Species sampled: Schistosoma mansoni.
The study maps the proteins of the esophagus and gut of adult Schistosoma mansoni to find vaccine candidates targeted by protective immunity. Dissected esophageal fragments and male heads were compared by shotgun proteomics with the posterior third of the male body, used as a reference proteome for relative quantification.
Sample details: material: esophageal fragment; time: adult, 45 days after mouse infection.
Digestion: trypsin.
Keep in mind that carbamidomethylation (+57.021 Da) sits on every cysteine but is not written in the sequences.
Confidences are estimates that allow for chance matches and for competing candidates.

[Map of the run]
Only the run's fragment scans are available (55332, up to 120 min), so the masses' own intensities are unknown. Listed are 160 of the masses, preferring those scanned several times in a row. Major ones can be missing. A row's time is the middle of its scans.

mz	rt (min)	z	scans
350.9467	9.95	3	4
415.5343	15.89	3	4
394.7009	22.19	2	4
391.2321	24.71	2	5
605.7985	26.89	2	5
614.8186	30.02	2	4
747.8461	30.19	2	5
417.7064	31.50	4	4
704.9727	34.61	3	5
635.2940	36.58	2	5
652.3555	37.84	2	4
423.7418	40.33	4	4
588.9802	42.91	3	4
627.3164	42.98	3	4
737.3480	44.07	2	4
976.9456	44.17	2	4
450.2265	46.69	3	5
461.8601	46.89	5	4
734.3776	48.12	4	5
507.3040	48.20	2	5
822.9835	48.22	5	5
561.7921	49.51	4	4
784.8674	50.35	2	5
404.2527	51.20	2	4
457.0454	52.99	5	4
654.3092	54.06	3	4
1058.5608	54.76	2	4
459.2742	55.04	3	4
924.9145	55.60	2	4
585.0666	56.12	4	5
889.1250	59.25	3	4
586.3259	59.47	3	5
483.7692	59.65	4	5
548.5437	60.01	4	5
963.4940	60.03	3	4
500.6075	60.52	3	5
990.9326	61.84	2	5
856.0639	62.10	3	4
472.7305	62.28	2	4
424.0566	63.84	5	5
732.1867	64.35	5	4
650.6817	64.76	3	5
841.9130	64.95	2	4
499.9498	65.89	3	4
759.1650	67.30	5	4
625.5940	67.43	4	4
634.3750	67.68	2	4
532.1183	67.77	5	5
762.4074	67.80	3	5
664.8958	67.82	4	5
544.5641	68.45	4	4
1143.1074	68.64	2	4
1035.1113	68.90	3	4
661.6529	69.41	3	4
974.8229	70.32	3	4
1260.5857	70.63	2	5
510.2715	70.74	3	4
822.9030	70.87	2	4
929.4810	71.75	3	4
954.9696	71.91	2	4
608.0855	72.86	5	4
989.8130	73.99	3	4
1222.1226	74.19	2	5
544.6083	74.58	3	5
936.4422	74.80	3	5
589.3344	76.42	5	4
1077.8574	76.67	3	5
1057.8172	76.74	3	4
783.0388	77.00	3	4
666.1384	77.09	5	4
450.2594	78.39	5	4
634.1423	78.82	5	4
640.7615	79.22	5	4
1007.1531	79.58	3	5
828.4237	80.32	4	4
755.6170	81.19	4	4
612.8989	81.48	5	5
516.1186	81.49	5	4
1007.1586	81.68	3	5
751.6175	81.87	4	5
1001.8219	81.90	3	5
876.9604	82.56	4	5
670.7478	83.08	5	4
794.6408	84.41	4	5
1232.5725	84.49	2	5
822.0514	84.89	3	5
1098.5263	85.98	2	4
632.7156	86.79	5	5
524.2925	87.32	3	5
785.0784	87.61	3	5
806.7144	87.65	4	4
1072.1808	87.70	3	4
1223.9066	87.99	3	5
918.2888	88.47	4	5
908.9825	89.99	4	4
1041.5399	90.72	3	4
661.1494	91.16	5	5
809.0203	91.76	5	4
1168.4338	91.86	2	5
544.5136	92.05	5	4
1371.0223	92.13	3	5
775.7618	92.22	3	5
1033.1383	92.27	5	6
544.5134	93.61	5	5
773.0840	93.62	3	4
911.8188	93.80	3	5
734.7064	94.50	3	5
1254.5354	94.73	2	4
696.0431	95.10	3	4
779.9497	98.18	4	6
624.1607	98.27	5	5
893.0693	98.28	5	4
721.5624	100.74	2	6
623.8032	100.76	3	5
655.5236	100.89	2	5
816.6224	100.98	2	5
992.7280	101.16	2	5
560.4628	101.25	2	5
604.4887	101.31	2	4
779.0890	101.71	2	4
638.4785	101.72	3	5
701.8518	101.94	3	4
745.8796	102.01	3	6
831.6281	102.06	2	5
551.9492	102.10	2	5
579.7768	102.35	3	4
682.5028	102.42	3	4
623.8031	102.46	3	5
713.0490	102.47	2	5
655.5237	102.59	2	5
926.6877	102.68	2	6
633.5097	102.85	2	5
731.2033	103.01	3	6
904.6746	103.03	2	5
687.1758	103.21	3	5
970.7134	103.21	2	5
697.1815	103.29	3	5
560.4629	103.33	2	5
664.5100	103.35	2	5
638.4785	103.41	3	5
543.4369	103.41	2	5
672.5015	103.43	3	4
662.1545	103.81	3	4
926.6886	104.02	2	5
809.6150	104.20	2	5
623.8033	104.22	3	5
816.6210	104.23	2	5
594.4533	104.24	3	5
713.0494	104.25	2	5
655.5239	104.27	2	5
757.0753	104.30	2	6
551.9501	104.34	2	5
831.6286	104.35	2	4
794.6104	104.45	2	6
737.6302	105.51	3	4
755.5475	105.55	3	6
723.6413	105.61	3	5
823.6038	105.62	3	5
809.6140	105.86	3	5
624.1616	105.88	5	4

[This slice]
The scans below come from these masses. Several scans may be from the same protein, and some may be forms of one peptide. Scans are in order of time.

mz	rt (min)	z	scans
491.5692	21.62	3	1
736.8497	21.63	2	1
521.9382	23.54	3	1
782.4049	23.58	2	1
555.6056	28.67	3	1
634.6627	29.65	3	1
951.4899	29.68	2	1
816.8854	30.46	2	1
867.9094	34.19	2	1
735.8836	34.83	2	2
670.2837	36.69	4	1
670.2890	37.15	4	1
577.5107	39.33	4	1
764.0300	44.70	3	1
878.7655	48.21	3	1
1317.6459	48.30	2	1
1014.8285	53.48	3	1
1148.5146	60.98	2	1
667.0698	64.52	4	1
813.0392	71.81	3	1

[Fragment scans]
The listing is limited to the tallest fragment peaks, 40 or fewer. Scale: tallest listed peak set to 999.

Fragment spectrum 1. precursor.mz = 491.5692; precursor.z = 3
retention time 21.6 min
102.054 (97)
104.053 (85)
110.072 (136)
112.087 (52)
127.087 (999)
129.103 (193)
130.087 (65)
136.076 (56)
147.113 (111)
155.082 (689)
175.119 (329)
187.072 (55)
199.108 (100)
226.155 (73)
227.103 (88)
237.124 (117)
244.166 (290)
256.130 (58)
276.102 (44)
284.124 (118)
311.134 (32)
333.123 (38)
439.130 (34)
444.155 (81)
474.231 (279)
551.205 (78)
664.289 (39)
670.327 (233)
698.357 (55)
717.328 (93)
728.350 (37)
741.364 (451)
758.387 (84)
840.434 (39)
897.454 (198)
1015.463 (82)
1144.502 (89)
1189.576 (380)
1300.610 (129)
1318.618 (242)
Call: GPEGSMGVAGRP(ox)GER
ID confidence: about even, 40%
Fragment matches:
  102.054 imm(E)
  104.053 imm(M)
  112.087 imm(R-NH3)
  127.087 a2
  155.082 b2
  175.119 y1
  187.072 int(EG)
  199.108 int(PE-CO)
  227.103 int(PE)
  256.130 a3
  276.102 int(GSM)
  284.124 b3
  333.123 int(GSMG)
  474.231 y4
  670.327 y6-NH3
  741.364 y7-NH3
  758.387 y7
  840.434 y8-NH3
  897.454 y9-NH3
  1189.576 y12
  1300.610 y13-H2O
  1318.618 y13

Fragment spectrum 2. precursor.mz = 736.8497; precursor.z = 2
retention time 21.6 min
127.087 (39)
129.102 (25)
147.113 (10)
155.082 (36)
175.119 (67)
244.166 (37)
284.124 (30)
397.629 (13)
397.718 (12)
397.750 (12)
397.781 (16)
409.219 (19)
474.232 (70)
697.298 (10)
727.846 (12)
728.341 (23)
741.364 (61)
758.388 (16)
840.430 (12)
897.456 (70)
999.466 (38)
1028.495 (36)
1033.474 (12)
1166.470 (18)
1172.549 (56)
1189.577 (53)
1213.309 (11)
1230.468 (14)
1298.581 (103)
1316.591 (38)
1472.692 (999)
Call: GPEGSMGVAGRP(ox)GER
ID confidence: highly likely, 90%
Fragment matches:
  127.087 a2
  155.082 b2
  175.119 y1
  284.124 b3
  474.232 y4
  697.298 b8-H2O
  727.846 p-H2O++
  728.341 p-NH3++
  741.364 y7-NH3
  758.388 y7
  840.430 y8-NH3
  897.456 y9-NH3
  999.466 b11
  1028.495 y10-NH3
  1172.549 y12-NH3
  1189.577 y12
  1298.581 b14
  1472.692 p

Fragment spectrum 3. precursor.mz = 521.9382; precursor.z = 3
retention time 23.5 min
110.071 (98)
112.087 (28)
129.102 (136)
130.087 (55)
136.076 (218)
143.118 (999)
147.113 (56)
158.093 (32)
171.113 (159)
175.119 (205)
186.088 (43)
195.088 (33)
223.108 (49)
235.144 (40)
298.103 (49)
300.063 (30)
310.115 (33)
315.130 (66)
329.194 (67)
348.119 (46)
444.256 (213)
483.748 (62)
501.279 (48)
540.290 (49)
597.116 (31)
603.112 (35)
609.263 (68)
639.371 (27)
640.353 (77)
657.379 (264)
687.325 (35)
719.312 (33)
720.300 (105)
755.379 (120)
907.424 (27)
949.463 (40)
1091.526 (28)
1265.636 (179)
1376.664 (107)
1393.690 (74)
Call: GIQGEIGHDGRP(ox)GVR
ID confidence: more likely than not, 70%
Fragment matches:
  110.071 imm(H)
  112.087 imm(R-NH3)
  143.118 a2
  158.093 y1-NH3
  171.113 b2
  175.119 y1
  186.088 int(QG)
  195.088 int(GH)
  310.115 int(GHD)
  315.130 int(QGE)
  329.194 y6++
  444.256 y4
  483.748 y9++
  540.290 y10++
  640.353 y6-NH3
  657.379 y6
  755.379 y7-NH3
  907.424 b9
  949.463 y9-NH3
  1265.636 y12
  1376.664 y13-NH3
  1393.690 y13

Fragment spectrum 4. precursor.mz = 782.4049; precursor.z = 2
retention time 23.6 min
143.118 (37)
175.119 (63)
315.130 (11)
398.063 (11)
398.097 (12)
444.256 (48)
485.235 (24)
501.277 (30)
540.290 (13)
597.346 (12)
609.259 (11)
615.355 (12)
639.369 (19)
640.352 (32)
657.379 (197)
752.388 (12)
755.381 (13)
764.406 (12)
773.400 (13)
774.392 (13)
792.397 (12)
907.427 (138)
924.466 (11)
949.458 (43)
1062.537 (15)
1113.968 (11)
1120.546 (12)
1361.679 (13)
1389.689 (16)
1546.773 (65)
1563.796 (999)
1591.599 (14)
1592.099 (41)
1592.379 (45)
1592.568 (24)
Call: GIQGEIGHDGRP(ox)GVR
ID confidence: about even, 40%
Fragment matches:
  143.118 a2
  175.119 y1
  315.130 int(QGE)
  444.256 y4
  485.235 b5
  540.290 y10++
  640.352 y6-NH3
  657.379 y6
  755.381 y7-NH3
  764.406 a8
  773.400 p-H2O++
  774.392 b8-H2O
  792.397 b8
  907.427 b9
  949.458 y9-NH3
  1062.537 y10-NH3
  1120.546 b11
  1389.689 b14
  1563.796 p

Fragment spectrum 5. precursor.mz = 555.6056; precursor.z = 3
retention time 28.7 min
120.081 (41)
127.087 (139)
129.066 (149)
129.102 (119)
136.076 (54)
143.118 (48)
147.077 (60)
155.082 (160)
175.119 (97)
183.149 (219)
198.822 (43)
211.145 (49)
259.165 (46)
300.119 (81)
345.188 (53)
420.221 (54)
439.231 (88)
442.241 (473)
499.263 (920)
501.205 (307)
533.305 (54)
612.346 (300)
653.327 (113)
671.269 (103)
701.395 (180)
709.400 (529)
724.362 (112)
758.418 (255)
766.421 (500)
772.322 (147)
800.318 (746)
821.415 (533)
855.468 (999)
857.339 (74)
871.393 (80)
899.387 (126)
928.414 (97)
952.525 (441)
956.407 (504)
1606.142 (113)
Call: GDRGDP(ox)GEVGPLGPP(ox)GR
ID confidence: more likely than not, 70%
Fragment matches:
  127.087 int(GP-CO)
  155.082 int(GP)
  175.119 y1
  183.149 int(PL-CO)
  211.145 int(PL)
  300.119 int(P(ox)GE)
  345.188 y3
  442.241 y4
  499.263 y5
  501.205 b5
  612.346 y6
  671.269 b7
  709.400 y7
  766.421 y8
  772.322 a8
  800.318 b8
  871.393 a9
  899.387 b9
  928.414 a10
  956.407 b10

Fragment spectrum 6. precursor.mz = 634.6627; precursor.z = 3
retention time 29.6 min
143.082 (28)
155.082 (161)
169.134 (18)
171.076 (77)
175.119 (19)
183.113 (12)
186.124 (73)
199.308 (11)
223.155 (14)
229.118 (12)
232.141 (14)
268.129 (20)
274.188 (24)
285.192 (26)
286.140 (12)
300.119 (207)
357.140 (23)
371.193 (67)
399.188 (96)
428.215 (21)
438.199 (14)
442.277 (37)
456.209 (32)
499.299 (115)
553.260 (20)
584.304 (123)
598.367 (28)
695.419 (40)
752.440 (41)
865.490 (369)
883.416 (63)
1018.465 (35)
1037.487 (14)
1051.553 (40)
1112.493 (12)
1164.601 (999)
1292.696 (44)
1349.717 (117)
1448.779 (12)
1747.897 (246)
Call: GPP(ox)GEVGKP(ox)GEP(ox)GPVGPIGR
ID confidence: highly likely, 85%
Fragment matches:
  143.082 int(P(ox)G-CO)
  155.082 b2
  171.076 int(P(ox)G)
  175.119 y1
  186.124 int(GK)
  229.118 int(EV)
  232.141 y2
  268.129 b3
  285.192 int(VGK)
  286.140 int(GEV)
  300.119 int(P(ox)GE)
  357.140 int(GEP(ox)G)
  399.188 int(P(ox)GEV)
  428.215 int(KP(ox)GE)
  442.277 y4
  456.209 int(P(ox)GEVG)
  499.299 y5
  553.260 b6
  584.304 int(P(ox)GEVGK)
  598.367 y6
  695.419 y7
  752.440 y8
  865.490 y9
  1037.487 b11
  1051.553 y11
  1164.601 y12
  1292.696 y13
  1349.717 y14
  1448.779 y15
  1747.897 y18

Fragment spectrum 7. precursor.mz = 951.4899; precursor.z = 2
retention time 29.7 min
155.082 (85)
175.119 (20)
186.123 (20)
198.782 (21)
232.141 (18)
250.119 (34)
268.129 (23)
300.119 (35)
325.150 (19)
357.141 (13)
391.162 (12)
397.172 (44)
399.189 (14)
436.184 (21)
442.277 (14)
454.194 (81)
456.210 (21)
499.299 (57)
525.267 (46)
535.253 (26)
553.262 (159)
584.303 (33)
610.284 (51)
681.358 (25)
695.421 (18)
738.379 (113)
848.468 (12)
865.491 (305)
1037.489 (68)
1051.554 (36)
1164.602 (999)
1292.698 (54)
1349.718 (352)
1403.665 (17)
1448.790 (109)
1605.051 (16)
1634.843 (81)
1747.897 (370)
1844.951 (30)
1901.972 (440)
Same neutral mass as scan 6, at another charge and at about the same time. Recurring here: scan 6's y7, y9, y11, y12, y13, y14, y15 and y18.
Call: GPP(ox)GEVGKP(ox)GEP(ox)GPVGPIGR
ID confidence: more likely than not, 75%
Fragment matches:
  155.082 b2
  175.119 y1
  186.123 int(GK)
  232.141 y2
  250.119 b3-H2O
  268.129 b3
  300.119 int(P(ox)GE)
  325.150 b4
  357.141 int(GEP(ox)G)
  397.172 int(PP(ox)GE)
  399.189 int(P(ox)GEV)
  436.184 b5-H2O
  442.277 y4
  454.194 b5
  456.210 int(P(ox)GEVG)
  499.299 y5
  525.267 a6
  535.253 b6-H2O
  553.262 b6
  584.303 int(P(ox)GEVGK)
  610.284 b7
  695.421 y7
  738.379 b8
  848.468 y9-NH3
  865.491 y9
  1037.489 b11
  1051.554 y11
  1164.602 y12
  1292.698 y13
  1349.718 y14
  1448.790 y15
  1634.843 y17
  1747.897 y18
  1844.951 y19
  1901.972 p

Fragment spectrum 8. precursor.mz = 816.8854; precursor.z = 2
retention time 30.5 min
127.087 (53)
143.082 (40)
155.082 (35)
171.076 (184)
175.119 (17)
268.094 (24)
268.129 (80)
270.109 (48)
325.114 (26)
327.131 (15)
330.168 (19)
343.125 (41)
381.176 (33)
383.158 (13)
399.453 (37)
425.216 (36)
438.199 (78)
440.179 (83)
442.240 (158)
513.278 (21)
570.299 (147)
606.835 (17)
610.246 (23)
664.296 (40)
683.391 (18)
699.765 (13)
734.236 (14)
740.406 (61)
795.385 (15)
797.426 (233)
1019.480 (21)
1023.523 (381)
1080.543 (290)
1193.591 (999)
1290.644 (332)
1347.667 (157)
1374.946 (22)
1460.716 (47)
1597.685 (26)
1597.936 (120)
Call: GDP(ox)GPP(ox)GPEGGIGAP(ox)GPR
ID confidence: more likely than not, 70%
Fragment matches:
  127.087 int(GP-CO)
  143.082 int(P(ox)G-CO)
  155.082 int(GP)
  171.076 int(P(ox)G)
  175.119 y1
  268.094 b3-H2O
  268.129 int(P(ox)GP)
  325.114 b4-H2O
  343.125 b4
  381.176 int(P(ox)GPP(ox))
  383.158 int(DP(ox)GP)
  425.216 y4-NH3
  438.199 int(P(ox)GPP(ox)G)
  440.179 b5
  442.240 y4
  513.278 y5
  570.299 y6
  610.246 b7
  740.406 y8
  797.426 y9
  1023.523 y11
  1080.543 y12
  1193.591 y13
  1290.644 y14
  1347.667 y15
  1460.716 y16

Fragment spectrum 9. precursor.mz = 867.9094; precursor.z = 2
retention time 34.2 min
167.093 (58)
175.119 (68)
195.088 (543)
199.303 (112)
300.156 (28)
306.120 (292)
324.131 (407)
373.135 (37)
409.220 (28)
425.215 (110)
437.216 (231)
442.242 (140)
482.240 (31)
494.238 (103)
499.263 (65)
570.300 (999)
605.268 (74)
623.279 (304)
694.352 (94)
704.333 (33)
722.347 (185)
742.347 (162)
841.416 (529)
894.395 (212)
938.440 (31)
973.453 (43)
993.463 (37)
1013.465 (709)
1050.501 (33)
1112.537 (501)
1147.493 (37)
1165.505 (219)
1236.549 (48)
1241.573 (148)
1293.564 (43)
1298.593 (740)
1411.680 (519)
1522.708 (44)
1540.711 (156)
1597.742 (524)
Call: HGELGEVGDVGDAGPP(ox)GR
ID confidence: more likely than not, 70%
Fragment matches:
  167.093 a2
  175.119 y1
  195.088 b2
  300.156 int(GEL)
  306.120 b3-H2O
  324.131 b3
  409.220 a4
  425.215 y4-NH3
  437.216 b4
  442.242 y4
  482.240 y5-NH3
  494.238 b5
  499.263 y5
  570.300 y6
  605.268 b6-H2O
  623.279 b6
  694.352 a7
  704.333 b7-H2O
  722.347 b7
  742.347 y8
  841.416 y9
  894.395 b9
  938.440 y10-H2O
  993.463 b10
  1013.465 y11
  1112.537 y12
  1147.493 b12-H2O
  1165.505 b12
  1236.549 b13
  1241.573 y13
  1293.564 b14
  1298.593 y14
  1411.680 y15
  1522.708 y16-H2O
  1540.711 y16
  1597.742 y17

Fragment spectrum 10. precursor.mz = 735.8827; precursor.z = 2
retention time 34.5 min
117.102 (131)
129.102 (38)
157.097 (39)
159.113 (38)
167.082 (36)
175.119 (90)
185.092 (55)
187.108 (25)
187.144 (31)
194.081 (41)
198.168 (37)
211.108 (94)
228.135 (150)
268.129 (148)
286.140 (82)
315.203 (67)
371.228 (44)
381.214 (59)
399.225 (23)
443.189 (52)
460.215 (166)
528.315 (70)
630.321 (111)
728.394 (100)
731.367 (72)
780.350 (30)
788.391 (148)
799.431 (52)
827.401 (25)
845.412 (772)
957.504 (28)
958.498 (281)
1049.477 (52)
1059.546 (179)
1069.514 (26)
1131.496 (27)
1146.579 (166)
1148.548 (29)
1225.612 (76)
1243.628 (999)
Call: VQPSTIGGTGLP(ox)GDR
ID confidence: more likely than not, 70%
Fragment matches:
  157.097 int(PS-CO)
  167.082 int(PS-H2O)
  175.119 y1
  185.092 int(PS)
  211.108 b2-NH3
  228.135 b2
  268.129 int(PST-H2O)
  286.140 int(PST)
  399.225 int(PSTI)
  443.189 y4-NH3
  460.215 y4
  630.321 y6
  731.367 y7
  788.391 y8
  827.401 y9-H2O
  845.412 y9
  958.498 y10
  1059.546 y11
  1146.579 y12
  1225.612 y13-H2O
  1243.628 y13

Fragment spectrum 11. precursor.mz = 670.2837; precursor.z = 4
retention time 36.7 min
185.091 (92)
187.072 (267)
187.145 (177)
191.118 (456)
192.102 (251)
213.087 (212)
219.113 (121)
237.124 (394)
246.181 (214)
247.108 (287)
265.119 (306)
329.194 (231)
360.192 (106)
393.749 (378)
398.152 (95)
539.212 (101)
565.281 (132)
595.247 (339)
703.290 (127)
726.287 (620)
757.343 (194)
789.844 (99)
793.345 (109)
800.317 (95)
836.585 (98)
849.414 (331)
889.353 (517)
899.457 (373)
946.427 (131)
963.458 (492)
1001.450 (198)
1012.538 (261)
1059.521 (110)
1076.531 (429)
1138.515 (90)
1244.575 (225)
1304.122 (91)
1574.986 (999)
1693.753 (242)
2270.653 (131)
Call: ADAAEHMYPDGPDDNGNM(ox)FERPGR
ID confidence: highly likely, 90%
Fragment matches:
  187.072 b2
  329.194 y3
  398.152 int(EHM)
  595.247 b6
  726.287 b7
  889.353 b8
  1244.575 y11-CH4SO

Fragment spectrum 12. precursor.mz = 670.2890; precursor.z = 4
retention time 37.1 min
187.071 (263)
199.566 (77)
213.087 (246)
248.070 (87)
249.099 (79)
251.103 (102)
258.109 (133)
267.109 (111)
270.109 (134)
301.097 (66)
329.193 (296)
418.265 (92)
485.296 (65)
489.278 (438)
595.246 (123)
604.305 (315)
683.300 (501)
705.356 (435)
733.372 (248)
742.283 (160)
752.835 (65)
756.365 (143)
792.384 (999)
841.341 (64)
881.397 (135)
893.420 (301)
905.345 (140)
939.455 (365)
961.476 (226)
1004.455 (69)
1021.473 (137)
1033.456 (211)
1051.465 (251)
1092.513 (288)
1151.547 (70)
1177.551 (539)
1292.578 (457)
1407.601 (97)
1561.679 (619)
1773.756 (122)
The same precursor as scan 11 and at about the same time. A modification may sit on another residue here, which would move the fragments between the two sites. The peaks in common include that scan's b2, b6 and y3.
Call: ADAAEHM(ox)YPDGPDDNGNMFERPGR
ID confidence: highly likely, 90%
Fragment matches:
  187.071 b2
  258.109 b3
  270.109 int(PDG)
  329.193 y3
  485.296 y4
  595.246 b6
  742.283 b7
  752.835 y13++
  841.341 b8-CH4SO
  905.345 b8
  1177.551 y10
  1292.578 y11
  1407.601 y12
  1561.679 y14
  1773.756 y16

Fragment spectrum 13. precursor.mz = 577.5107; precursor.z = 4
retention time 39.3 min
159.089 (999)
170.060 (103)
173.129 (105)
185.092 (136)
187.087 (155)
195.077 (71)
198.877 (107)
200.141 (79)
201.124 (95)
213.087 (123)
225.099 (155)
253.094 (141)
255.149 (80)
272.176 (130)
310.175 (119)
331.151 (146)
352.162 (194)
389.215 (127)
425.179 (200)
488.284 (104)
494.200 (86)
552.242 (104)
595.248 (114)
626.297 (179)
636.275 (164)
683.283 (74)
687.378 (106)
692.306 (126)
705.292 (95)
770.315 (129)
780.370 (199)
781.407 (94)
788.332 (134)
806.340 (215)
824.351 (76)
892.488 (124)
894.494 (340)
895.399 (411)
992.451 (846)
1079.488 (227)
Call: not identified

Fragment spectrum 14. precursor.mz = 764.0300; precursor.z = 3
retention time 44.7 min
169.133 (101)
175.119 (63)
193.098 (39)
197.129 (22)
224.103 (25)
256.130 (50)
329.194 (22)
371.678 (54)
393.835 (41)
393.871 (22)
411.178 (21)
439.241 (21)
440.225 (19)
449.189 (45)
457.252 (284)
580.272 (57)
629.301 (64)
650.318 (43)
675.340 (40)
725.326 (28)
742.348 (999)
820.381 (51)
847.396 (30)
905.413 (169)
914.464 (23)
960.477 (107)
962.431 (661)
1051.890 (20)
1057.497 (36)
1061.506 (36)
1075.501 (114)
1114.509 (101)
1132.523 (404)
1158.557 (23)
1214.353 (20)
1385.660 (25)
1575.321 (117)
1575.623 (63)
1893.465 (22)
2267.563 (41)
Call: GPTGPP(ox)GPP(ox)GLDGPVGYP(ox)GDQGPR
ID confidence: more likely than not, 65%
Fragment matches:
  169.133 int(PV-CO)
  175.119 y1
  197.129 int(PV)
  256.130 b3
  329.194 y3
  371.678 y7++
  439.241 y4-H2O
  440.225 y4-NH3
  457.252 y4
  580.272 b7
  629.301 y6
  725.326 y7-NH3
  742.348 y7
  847.396 b10
  905.413 y8
  960.477 b11
  962.431 y9
  1057.497 b12-H2O
  1061.506 y10
  1075.501 b12
  1114.509 b13-H2O
  1132.523 b13
  1158.557 y11
  1385.660 b16

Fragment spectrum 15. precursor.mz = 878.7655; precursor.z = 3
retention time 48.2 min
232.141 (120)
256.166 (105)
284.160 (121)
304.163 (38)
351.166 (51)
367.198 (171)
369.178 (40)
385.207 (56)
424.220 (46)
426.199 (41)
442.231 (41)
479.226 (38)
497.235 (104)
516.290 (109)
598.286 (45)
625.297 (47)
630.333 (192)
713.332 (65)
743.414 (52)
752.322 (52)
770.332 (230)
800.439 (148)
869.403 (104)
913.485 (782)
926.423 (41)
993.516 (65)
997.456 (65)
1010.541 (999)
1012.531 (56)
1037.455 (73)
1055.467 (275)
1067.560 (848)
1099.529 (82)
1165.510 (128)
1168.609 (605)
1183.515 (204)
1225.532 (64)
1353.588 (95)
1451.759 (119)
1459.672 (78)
Call: GAP(ox)GPTGATGDVGEP(ox)GLTGPP(ox)GLNGNIGR
ID confidence: more likely than not, 70%
Fragment matches:
  232.141 y2
  284.160 int(P(ox)GL)
  369.178 int(P(ox)GPT)
  385.207 int(P(ox)GLT)
  426.199 int(P(ox)GPTG)
  442.231 int(P(ox)GLTG)
  479.226 b6-H2O
  497.235 b6
  516.290 y5
  625.297 b8
  630.333 y6
  743.414 y7
  800.439 y8
  913.485 y9
  993.516 y10-NH3
  997.456 b12
  1010.541 y10
  1067.560 y11
  1165.510 b14-H2O
  1168.609 y12
  1183.515 b14
  1353.588 b16
  1451.759 y15

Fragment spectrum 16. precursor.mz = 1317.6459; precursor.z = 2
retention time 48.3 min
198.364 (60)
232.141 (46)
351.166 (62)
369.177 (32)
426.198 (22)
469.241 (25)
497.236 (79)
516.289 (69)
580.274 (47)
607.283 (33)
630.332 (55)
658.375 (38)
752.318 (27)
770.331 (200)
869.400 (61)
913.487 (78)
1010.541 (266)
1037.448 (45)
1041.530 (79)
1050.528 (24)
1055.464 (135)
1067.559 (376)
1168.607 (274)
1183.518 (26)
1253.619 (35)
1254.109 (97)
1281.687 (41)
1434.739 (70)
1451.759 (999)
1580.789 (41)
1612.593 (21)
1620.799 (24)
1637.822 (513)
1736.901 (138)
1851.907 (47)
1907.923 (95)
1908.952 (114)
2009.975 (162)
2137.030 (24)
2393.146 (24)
Call: GAP(ox)GPTGATGDVGEP(ox)GLTGPP(ox)GLNGNIGR
ID confidence: more likely than not, 70%
Fragment matches:
  232.141 y2
  369.177 int(P(ox)GPT)
  426.198 int(P(ox)GPTG)
  469.241 a6
  497.236 b6
  516.289 y5
  607.283 b8-H2O
  630.332 y6
  913.487 y9
  1010.541 y10
  1050.528 y11-NH3
  1067.559 y11
  1168.607 y12
  1183.518 b14
  1253.619 y27++
  1254.109 y27++ iso1
  1281.687 y13
  1434.739 y15-NH3
  1451.759 y15
  1580.789 y16
  1620.799 y17-NH3
  1637.822 y17
  1736.901 y18
  1851.907 y19
  1908.952 y20
  2009.975 y21
  2393.146 y26

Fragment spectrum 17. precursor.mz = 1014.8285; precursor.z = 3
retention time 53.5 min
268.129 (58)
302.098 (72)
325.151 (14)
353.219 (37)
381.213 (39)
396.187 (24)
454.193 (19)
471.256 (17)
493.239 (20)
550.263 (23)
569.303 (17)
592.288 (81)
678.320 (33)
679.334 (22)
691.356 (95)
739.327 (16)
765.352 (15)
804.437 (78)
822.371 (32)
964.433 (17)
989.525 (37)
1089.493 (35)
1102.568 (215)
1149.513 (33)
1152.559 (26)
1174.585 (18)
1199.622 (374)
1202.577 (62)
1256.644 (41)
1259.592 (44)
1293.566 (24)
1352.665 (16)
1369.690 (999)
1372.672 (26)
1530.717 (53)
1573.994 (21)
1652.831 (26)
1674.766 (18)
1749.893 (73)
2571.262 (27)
Call: DGELGPP(ox)GPQGQSGPP(ox)GLP(ox)GPP(ox)GQIVSMQAR
ID confidence: more likely than not, 70%
Fragment matches:
  268.129 int(GPP(ox))
  302.098 b3
  325.151 int(GPP(ox)G)
  381.213 int(LGPP(ox))
  396.187 int(P(ox)GPQ)
  454.193 b5-H2O
  493.239 int(PP(ox)GPQ)
  550.263 int(PP(ox)GPQG)
  592.288 y5
  691.356 y6
  739.327 b8
  804.437 y7
  964.433 b10
  989.525 y9
  1102.568 y10
  1149.513 b12
  1199.622 y11
  1256.644 y12
  1293.566 b14
  1352.665 y13-NH3
  1369.690 y13
  1652.831 y16
  1749.893 y17
  2571.262 y26

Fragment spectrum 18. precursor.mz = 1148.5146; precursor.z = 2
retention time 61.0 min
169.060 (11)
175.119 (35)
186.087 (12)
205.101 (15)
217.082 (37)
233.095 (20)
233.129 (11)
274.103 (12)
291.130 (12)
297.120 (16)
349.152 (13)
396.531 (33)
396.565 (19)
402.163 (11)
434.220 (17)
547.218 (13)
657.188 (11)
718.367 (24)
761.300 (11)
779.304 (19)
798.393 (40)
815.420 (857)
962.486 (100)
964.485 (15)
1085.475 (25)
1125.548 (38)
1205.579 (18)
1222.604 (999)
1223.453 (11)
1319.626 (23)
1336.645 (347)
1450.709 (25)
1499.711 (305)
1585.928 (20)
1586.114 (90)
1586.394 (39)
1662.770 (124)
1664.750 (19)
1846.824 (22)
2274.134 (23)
Call: TMSEGQYYNPYFPGGGIGMAR
ID confidence: almost certain, 99%
Fragment matches:
  175.119 y1
  186.087 int(GQ)
  205.101 a2
  217.082 int(SE)
  233.095 b2
  274.103 int(SEG)
  349.152 int(GQY)
  402.163 int(SEGQ)
  434.220 y4
  718.367 y8
  779.304 b7-H2O
  798.393 y9-NH3
  815.420 y9
  962.486 y10
  1125.548 y11
  1205.579 y12-NH3
  1222.604 y12
  1319.626 y13-NH3
  1336.645 y13
  1499.711 y14
  1662.770 y15

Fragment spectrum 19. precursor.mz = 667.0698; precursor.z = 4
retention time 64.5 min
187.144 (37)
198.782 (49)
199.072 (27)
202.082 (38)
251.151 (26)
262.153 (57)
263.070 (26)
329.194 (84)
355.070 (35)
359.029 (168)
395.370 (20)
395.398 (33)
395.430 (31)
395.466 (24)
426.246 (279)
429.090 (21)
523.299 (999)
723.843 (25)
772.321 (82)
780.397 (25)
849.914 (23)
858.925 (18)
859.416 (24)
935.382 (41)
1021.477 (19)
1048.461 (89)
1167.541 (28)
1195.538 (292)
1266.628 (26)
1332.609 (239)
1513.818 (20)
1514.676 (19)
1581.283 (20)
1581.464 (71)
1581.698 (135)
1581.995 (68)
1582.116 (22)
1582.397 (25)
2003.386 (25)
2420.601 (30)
Call: AREGNEDYIFHLLTGYM(ox)DPPPGR as its M+1 isotope
ID confidence: highly likely, 90%
Fragment matches:
  251.151 int(HL)
  262.153 y5++
  263.070 int(M(ox)D)
  329.194 y3
  426.246 y4
  523.299 y5
  772.321 b7
  849.914 b15-H2O++
  858.925 b15++
  935.382 b8
  1048.461 b9
  1167.541 a10
  1195.538 b10
  1332.609 b11

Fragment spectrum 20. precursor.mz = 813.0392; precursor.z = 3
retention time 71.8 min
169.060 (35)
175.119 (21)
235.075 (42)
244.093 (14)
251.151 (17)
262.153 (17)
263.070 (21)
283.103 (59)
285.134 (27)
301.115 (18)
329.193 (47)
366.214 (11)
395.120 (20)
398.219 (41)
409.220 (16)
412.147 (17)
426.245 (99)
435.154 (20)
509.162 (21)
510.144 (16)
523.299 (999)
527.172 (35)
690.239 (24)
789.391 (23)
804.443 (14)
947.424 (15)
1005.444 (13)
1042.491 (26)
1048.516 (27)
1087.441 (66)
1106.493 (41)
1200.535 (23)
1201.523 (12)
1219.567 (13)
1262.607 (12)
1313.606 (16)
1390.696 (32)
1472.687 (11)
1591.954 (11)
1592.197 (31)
Call: EGNEDYIFHLLTGYM(ox)DPPPGR
ID confidence: highly likely, 90%
Fragment matches:
  169.060 b2-H2O
  175.119 y1
  244.093 int(NE)
  251.151 int(HL)
  262.153 y5++
  263.070 int(M(ox)D)
  283.103 b3-H2O
  285.134 int(FH)
  301.115 b3
  329.193 y3
  398.219 int(IFH)
  409.220 y4-NH3
  412.147 b4-H2O
  426.245 y4
  523.299 y5
  527.172 b5-H2O
  690.239 b6-H2O
  1005.444 y9
  1042.491 y10-CH4SO
  1087.441 b9-H2O
  1106.493 y10
  1200.535 b10-H2O
  1201.523 b10-NH3
  1219.567 y11
  1313.606 b11-H2O
Looks chimeric with: M(ox)SAEIEELKKDVEDLESSLQK, 3+, precursor 813.07. Ions: b2 235.075, b4 435.154, y7 804.443, y9 1048.516, y11 1262.607

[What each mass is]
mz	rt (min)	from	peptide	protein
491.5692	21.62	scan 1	GPEGSMGVAGRP(ox)GER (only a guess)	Putative collagen alpha-1(I) chain (A0A3Q0KME1), if the peptide is right
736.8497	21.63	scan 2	GPEGSMGVAGRP(ox)GER	Putative collagen alpha-1(I) chain (A0A3Q0KME1)
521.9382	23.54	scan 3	GIQGEIGHDGRP(ox)GVR (uncertain)	Putative collagen alpha-1(I) chain (A0A3Q0KME1), if the peptide is right
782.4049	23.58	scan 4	GIQGEIGHDGRP(ox)GVR (only a guess)	Putative collagen alpha-1(I) chain (A0A3Q0KME1), if the peptide is right
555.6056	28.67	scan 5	GDRGDP(ox)GEVGPLGPP(ox)GR (uncertain)	Putative collagen alpha-1(I) chain (A0A3Q0KME1), if the peptide is right
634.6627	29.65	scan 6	GPP(ox)GEVGKP(ox)GEP(ox)GPVGPIGR	Putative collagen alpha-1(I) chain (A0A3Q0KME1)
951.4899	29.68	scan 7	GPP(ox)GEVGKP(ox)GEP(ox)GPVGPIGR (uncertain)	Putative collagen alpha-1(I) chain (A0A3Q0KME1), if the peptide is right
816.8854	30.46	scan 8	GDP(ox)GPP(ox)GPEGGIGAP(ox)GPR (uncertain)	Putative collagen alpha-1(I) chain (A0A3Q0KME1), if the peptide is right
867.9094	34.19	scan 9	HGELGEVGDVGDAGPP(ox)GR (uncertain)	Putative collagen alpha-1(I) chain (A0A3Q0KME1), if the peptide is right
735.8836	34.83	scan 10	VQPSTIGGTGLP(ox)GDR (uncertain)	Putative collagen alpha-1(I) chain (A0A3Q0KME1), if the peptide is right
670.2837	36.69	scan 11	ADAAEHMYPDGPDDNGNM(ox)FERPGR	Cytochrome C1, putative (G4LZ24)
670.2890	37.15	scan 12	ADAAEHM(ox)YPDGPDDNGNMFERPGR	Cytochrome C1, putative (G4LZ24)
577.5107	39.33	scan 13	unassigned	-
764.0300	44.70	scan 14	GPTGPP(ox)GPP(ox)GLDGPVGYP(ox)GDQGPR (uncertain)	Putative collagen alpha-1(I) chain (A0A3Q0KME1), if the peptide is right
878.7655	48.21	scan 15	GAP(ox)GPTGATGDVGEP(ox)GLTGPP(ox)GLNGNIGR (uncertain)	Putative collagen alpha-1(I) chain (A0A3Q0KME1), if the peptide is right
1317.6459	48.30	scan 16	GAP(ox)GPTGATGDVGEP(ox)GLTGPP(ox)GLNGNIGR (uncertain)	Putative collagen alpha-1(I) chain (A0A3Q0KME1), if the peptide is right
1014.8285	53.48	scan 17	DGELGPP(ox)GPQGQSGPP(ox)GLP(ox)GPP(ox)GQIVSMQAR (uncertain)	Putative collagen alpha-1(I) chain (A0A3Q0KME1), if the peptide is right
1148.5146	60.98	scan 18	TMSEGQYYNPYFPGGGIGMAR	Cytochrome C1, putative (G4LZ24)
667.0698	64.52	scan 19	AREGNEDYIFHLLTGYM(ox)DPPPGR as its M+1 isotope	Cytochrome C1, putative (G4LZ24)
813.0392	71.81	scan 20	EGNEDYIFHLLTGYM(ox)DPPPGR	Cytochrome C1, putative (G4LZ24)

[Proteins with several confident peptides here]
- Scans 2 and 6: 2 peptides of Putative collagen alpha-1(I) chain (A0A3Q0KME1). These scans cover residues 254-268 and 882-901 of its 1298 residues. Scans 1, 3, 4, 5, 7, 8, 9, 10, 14, 15, 16 and 17 may belong here too.
- Scans 11, 12, 18, 19 and 20: 4 peptides of Cytochrome C1, putative (G4LZ24). These scans cover residues 113-136 and 169-212 of its 296 residues.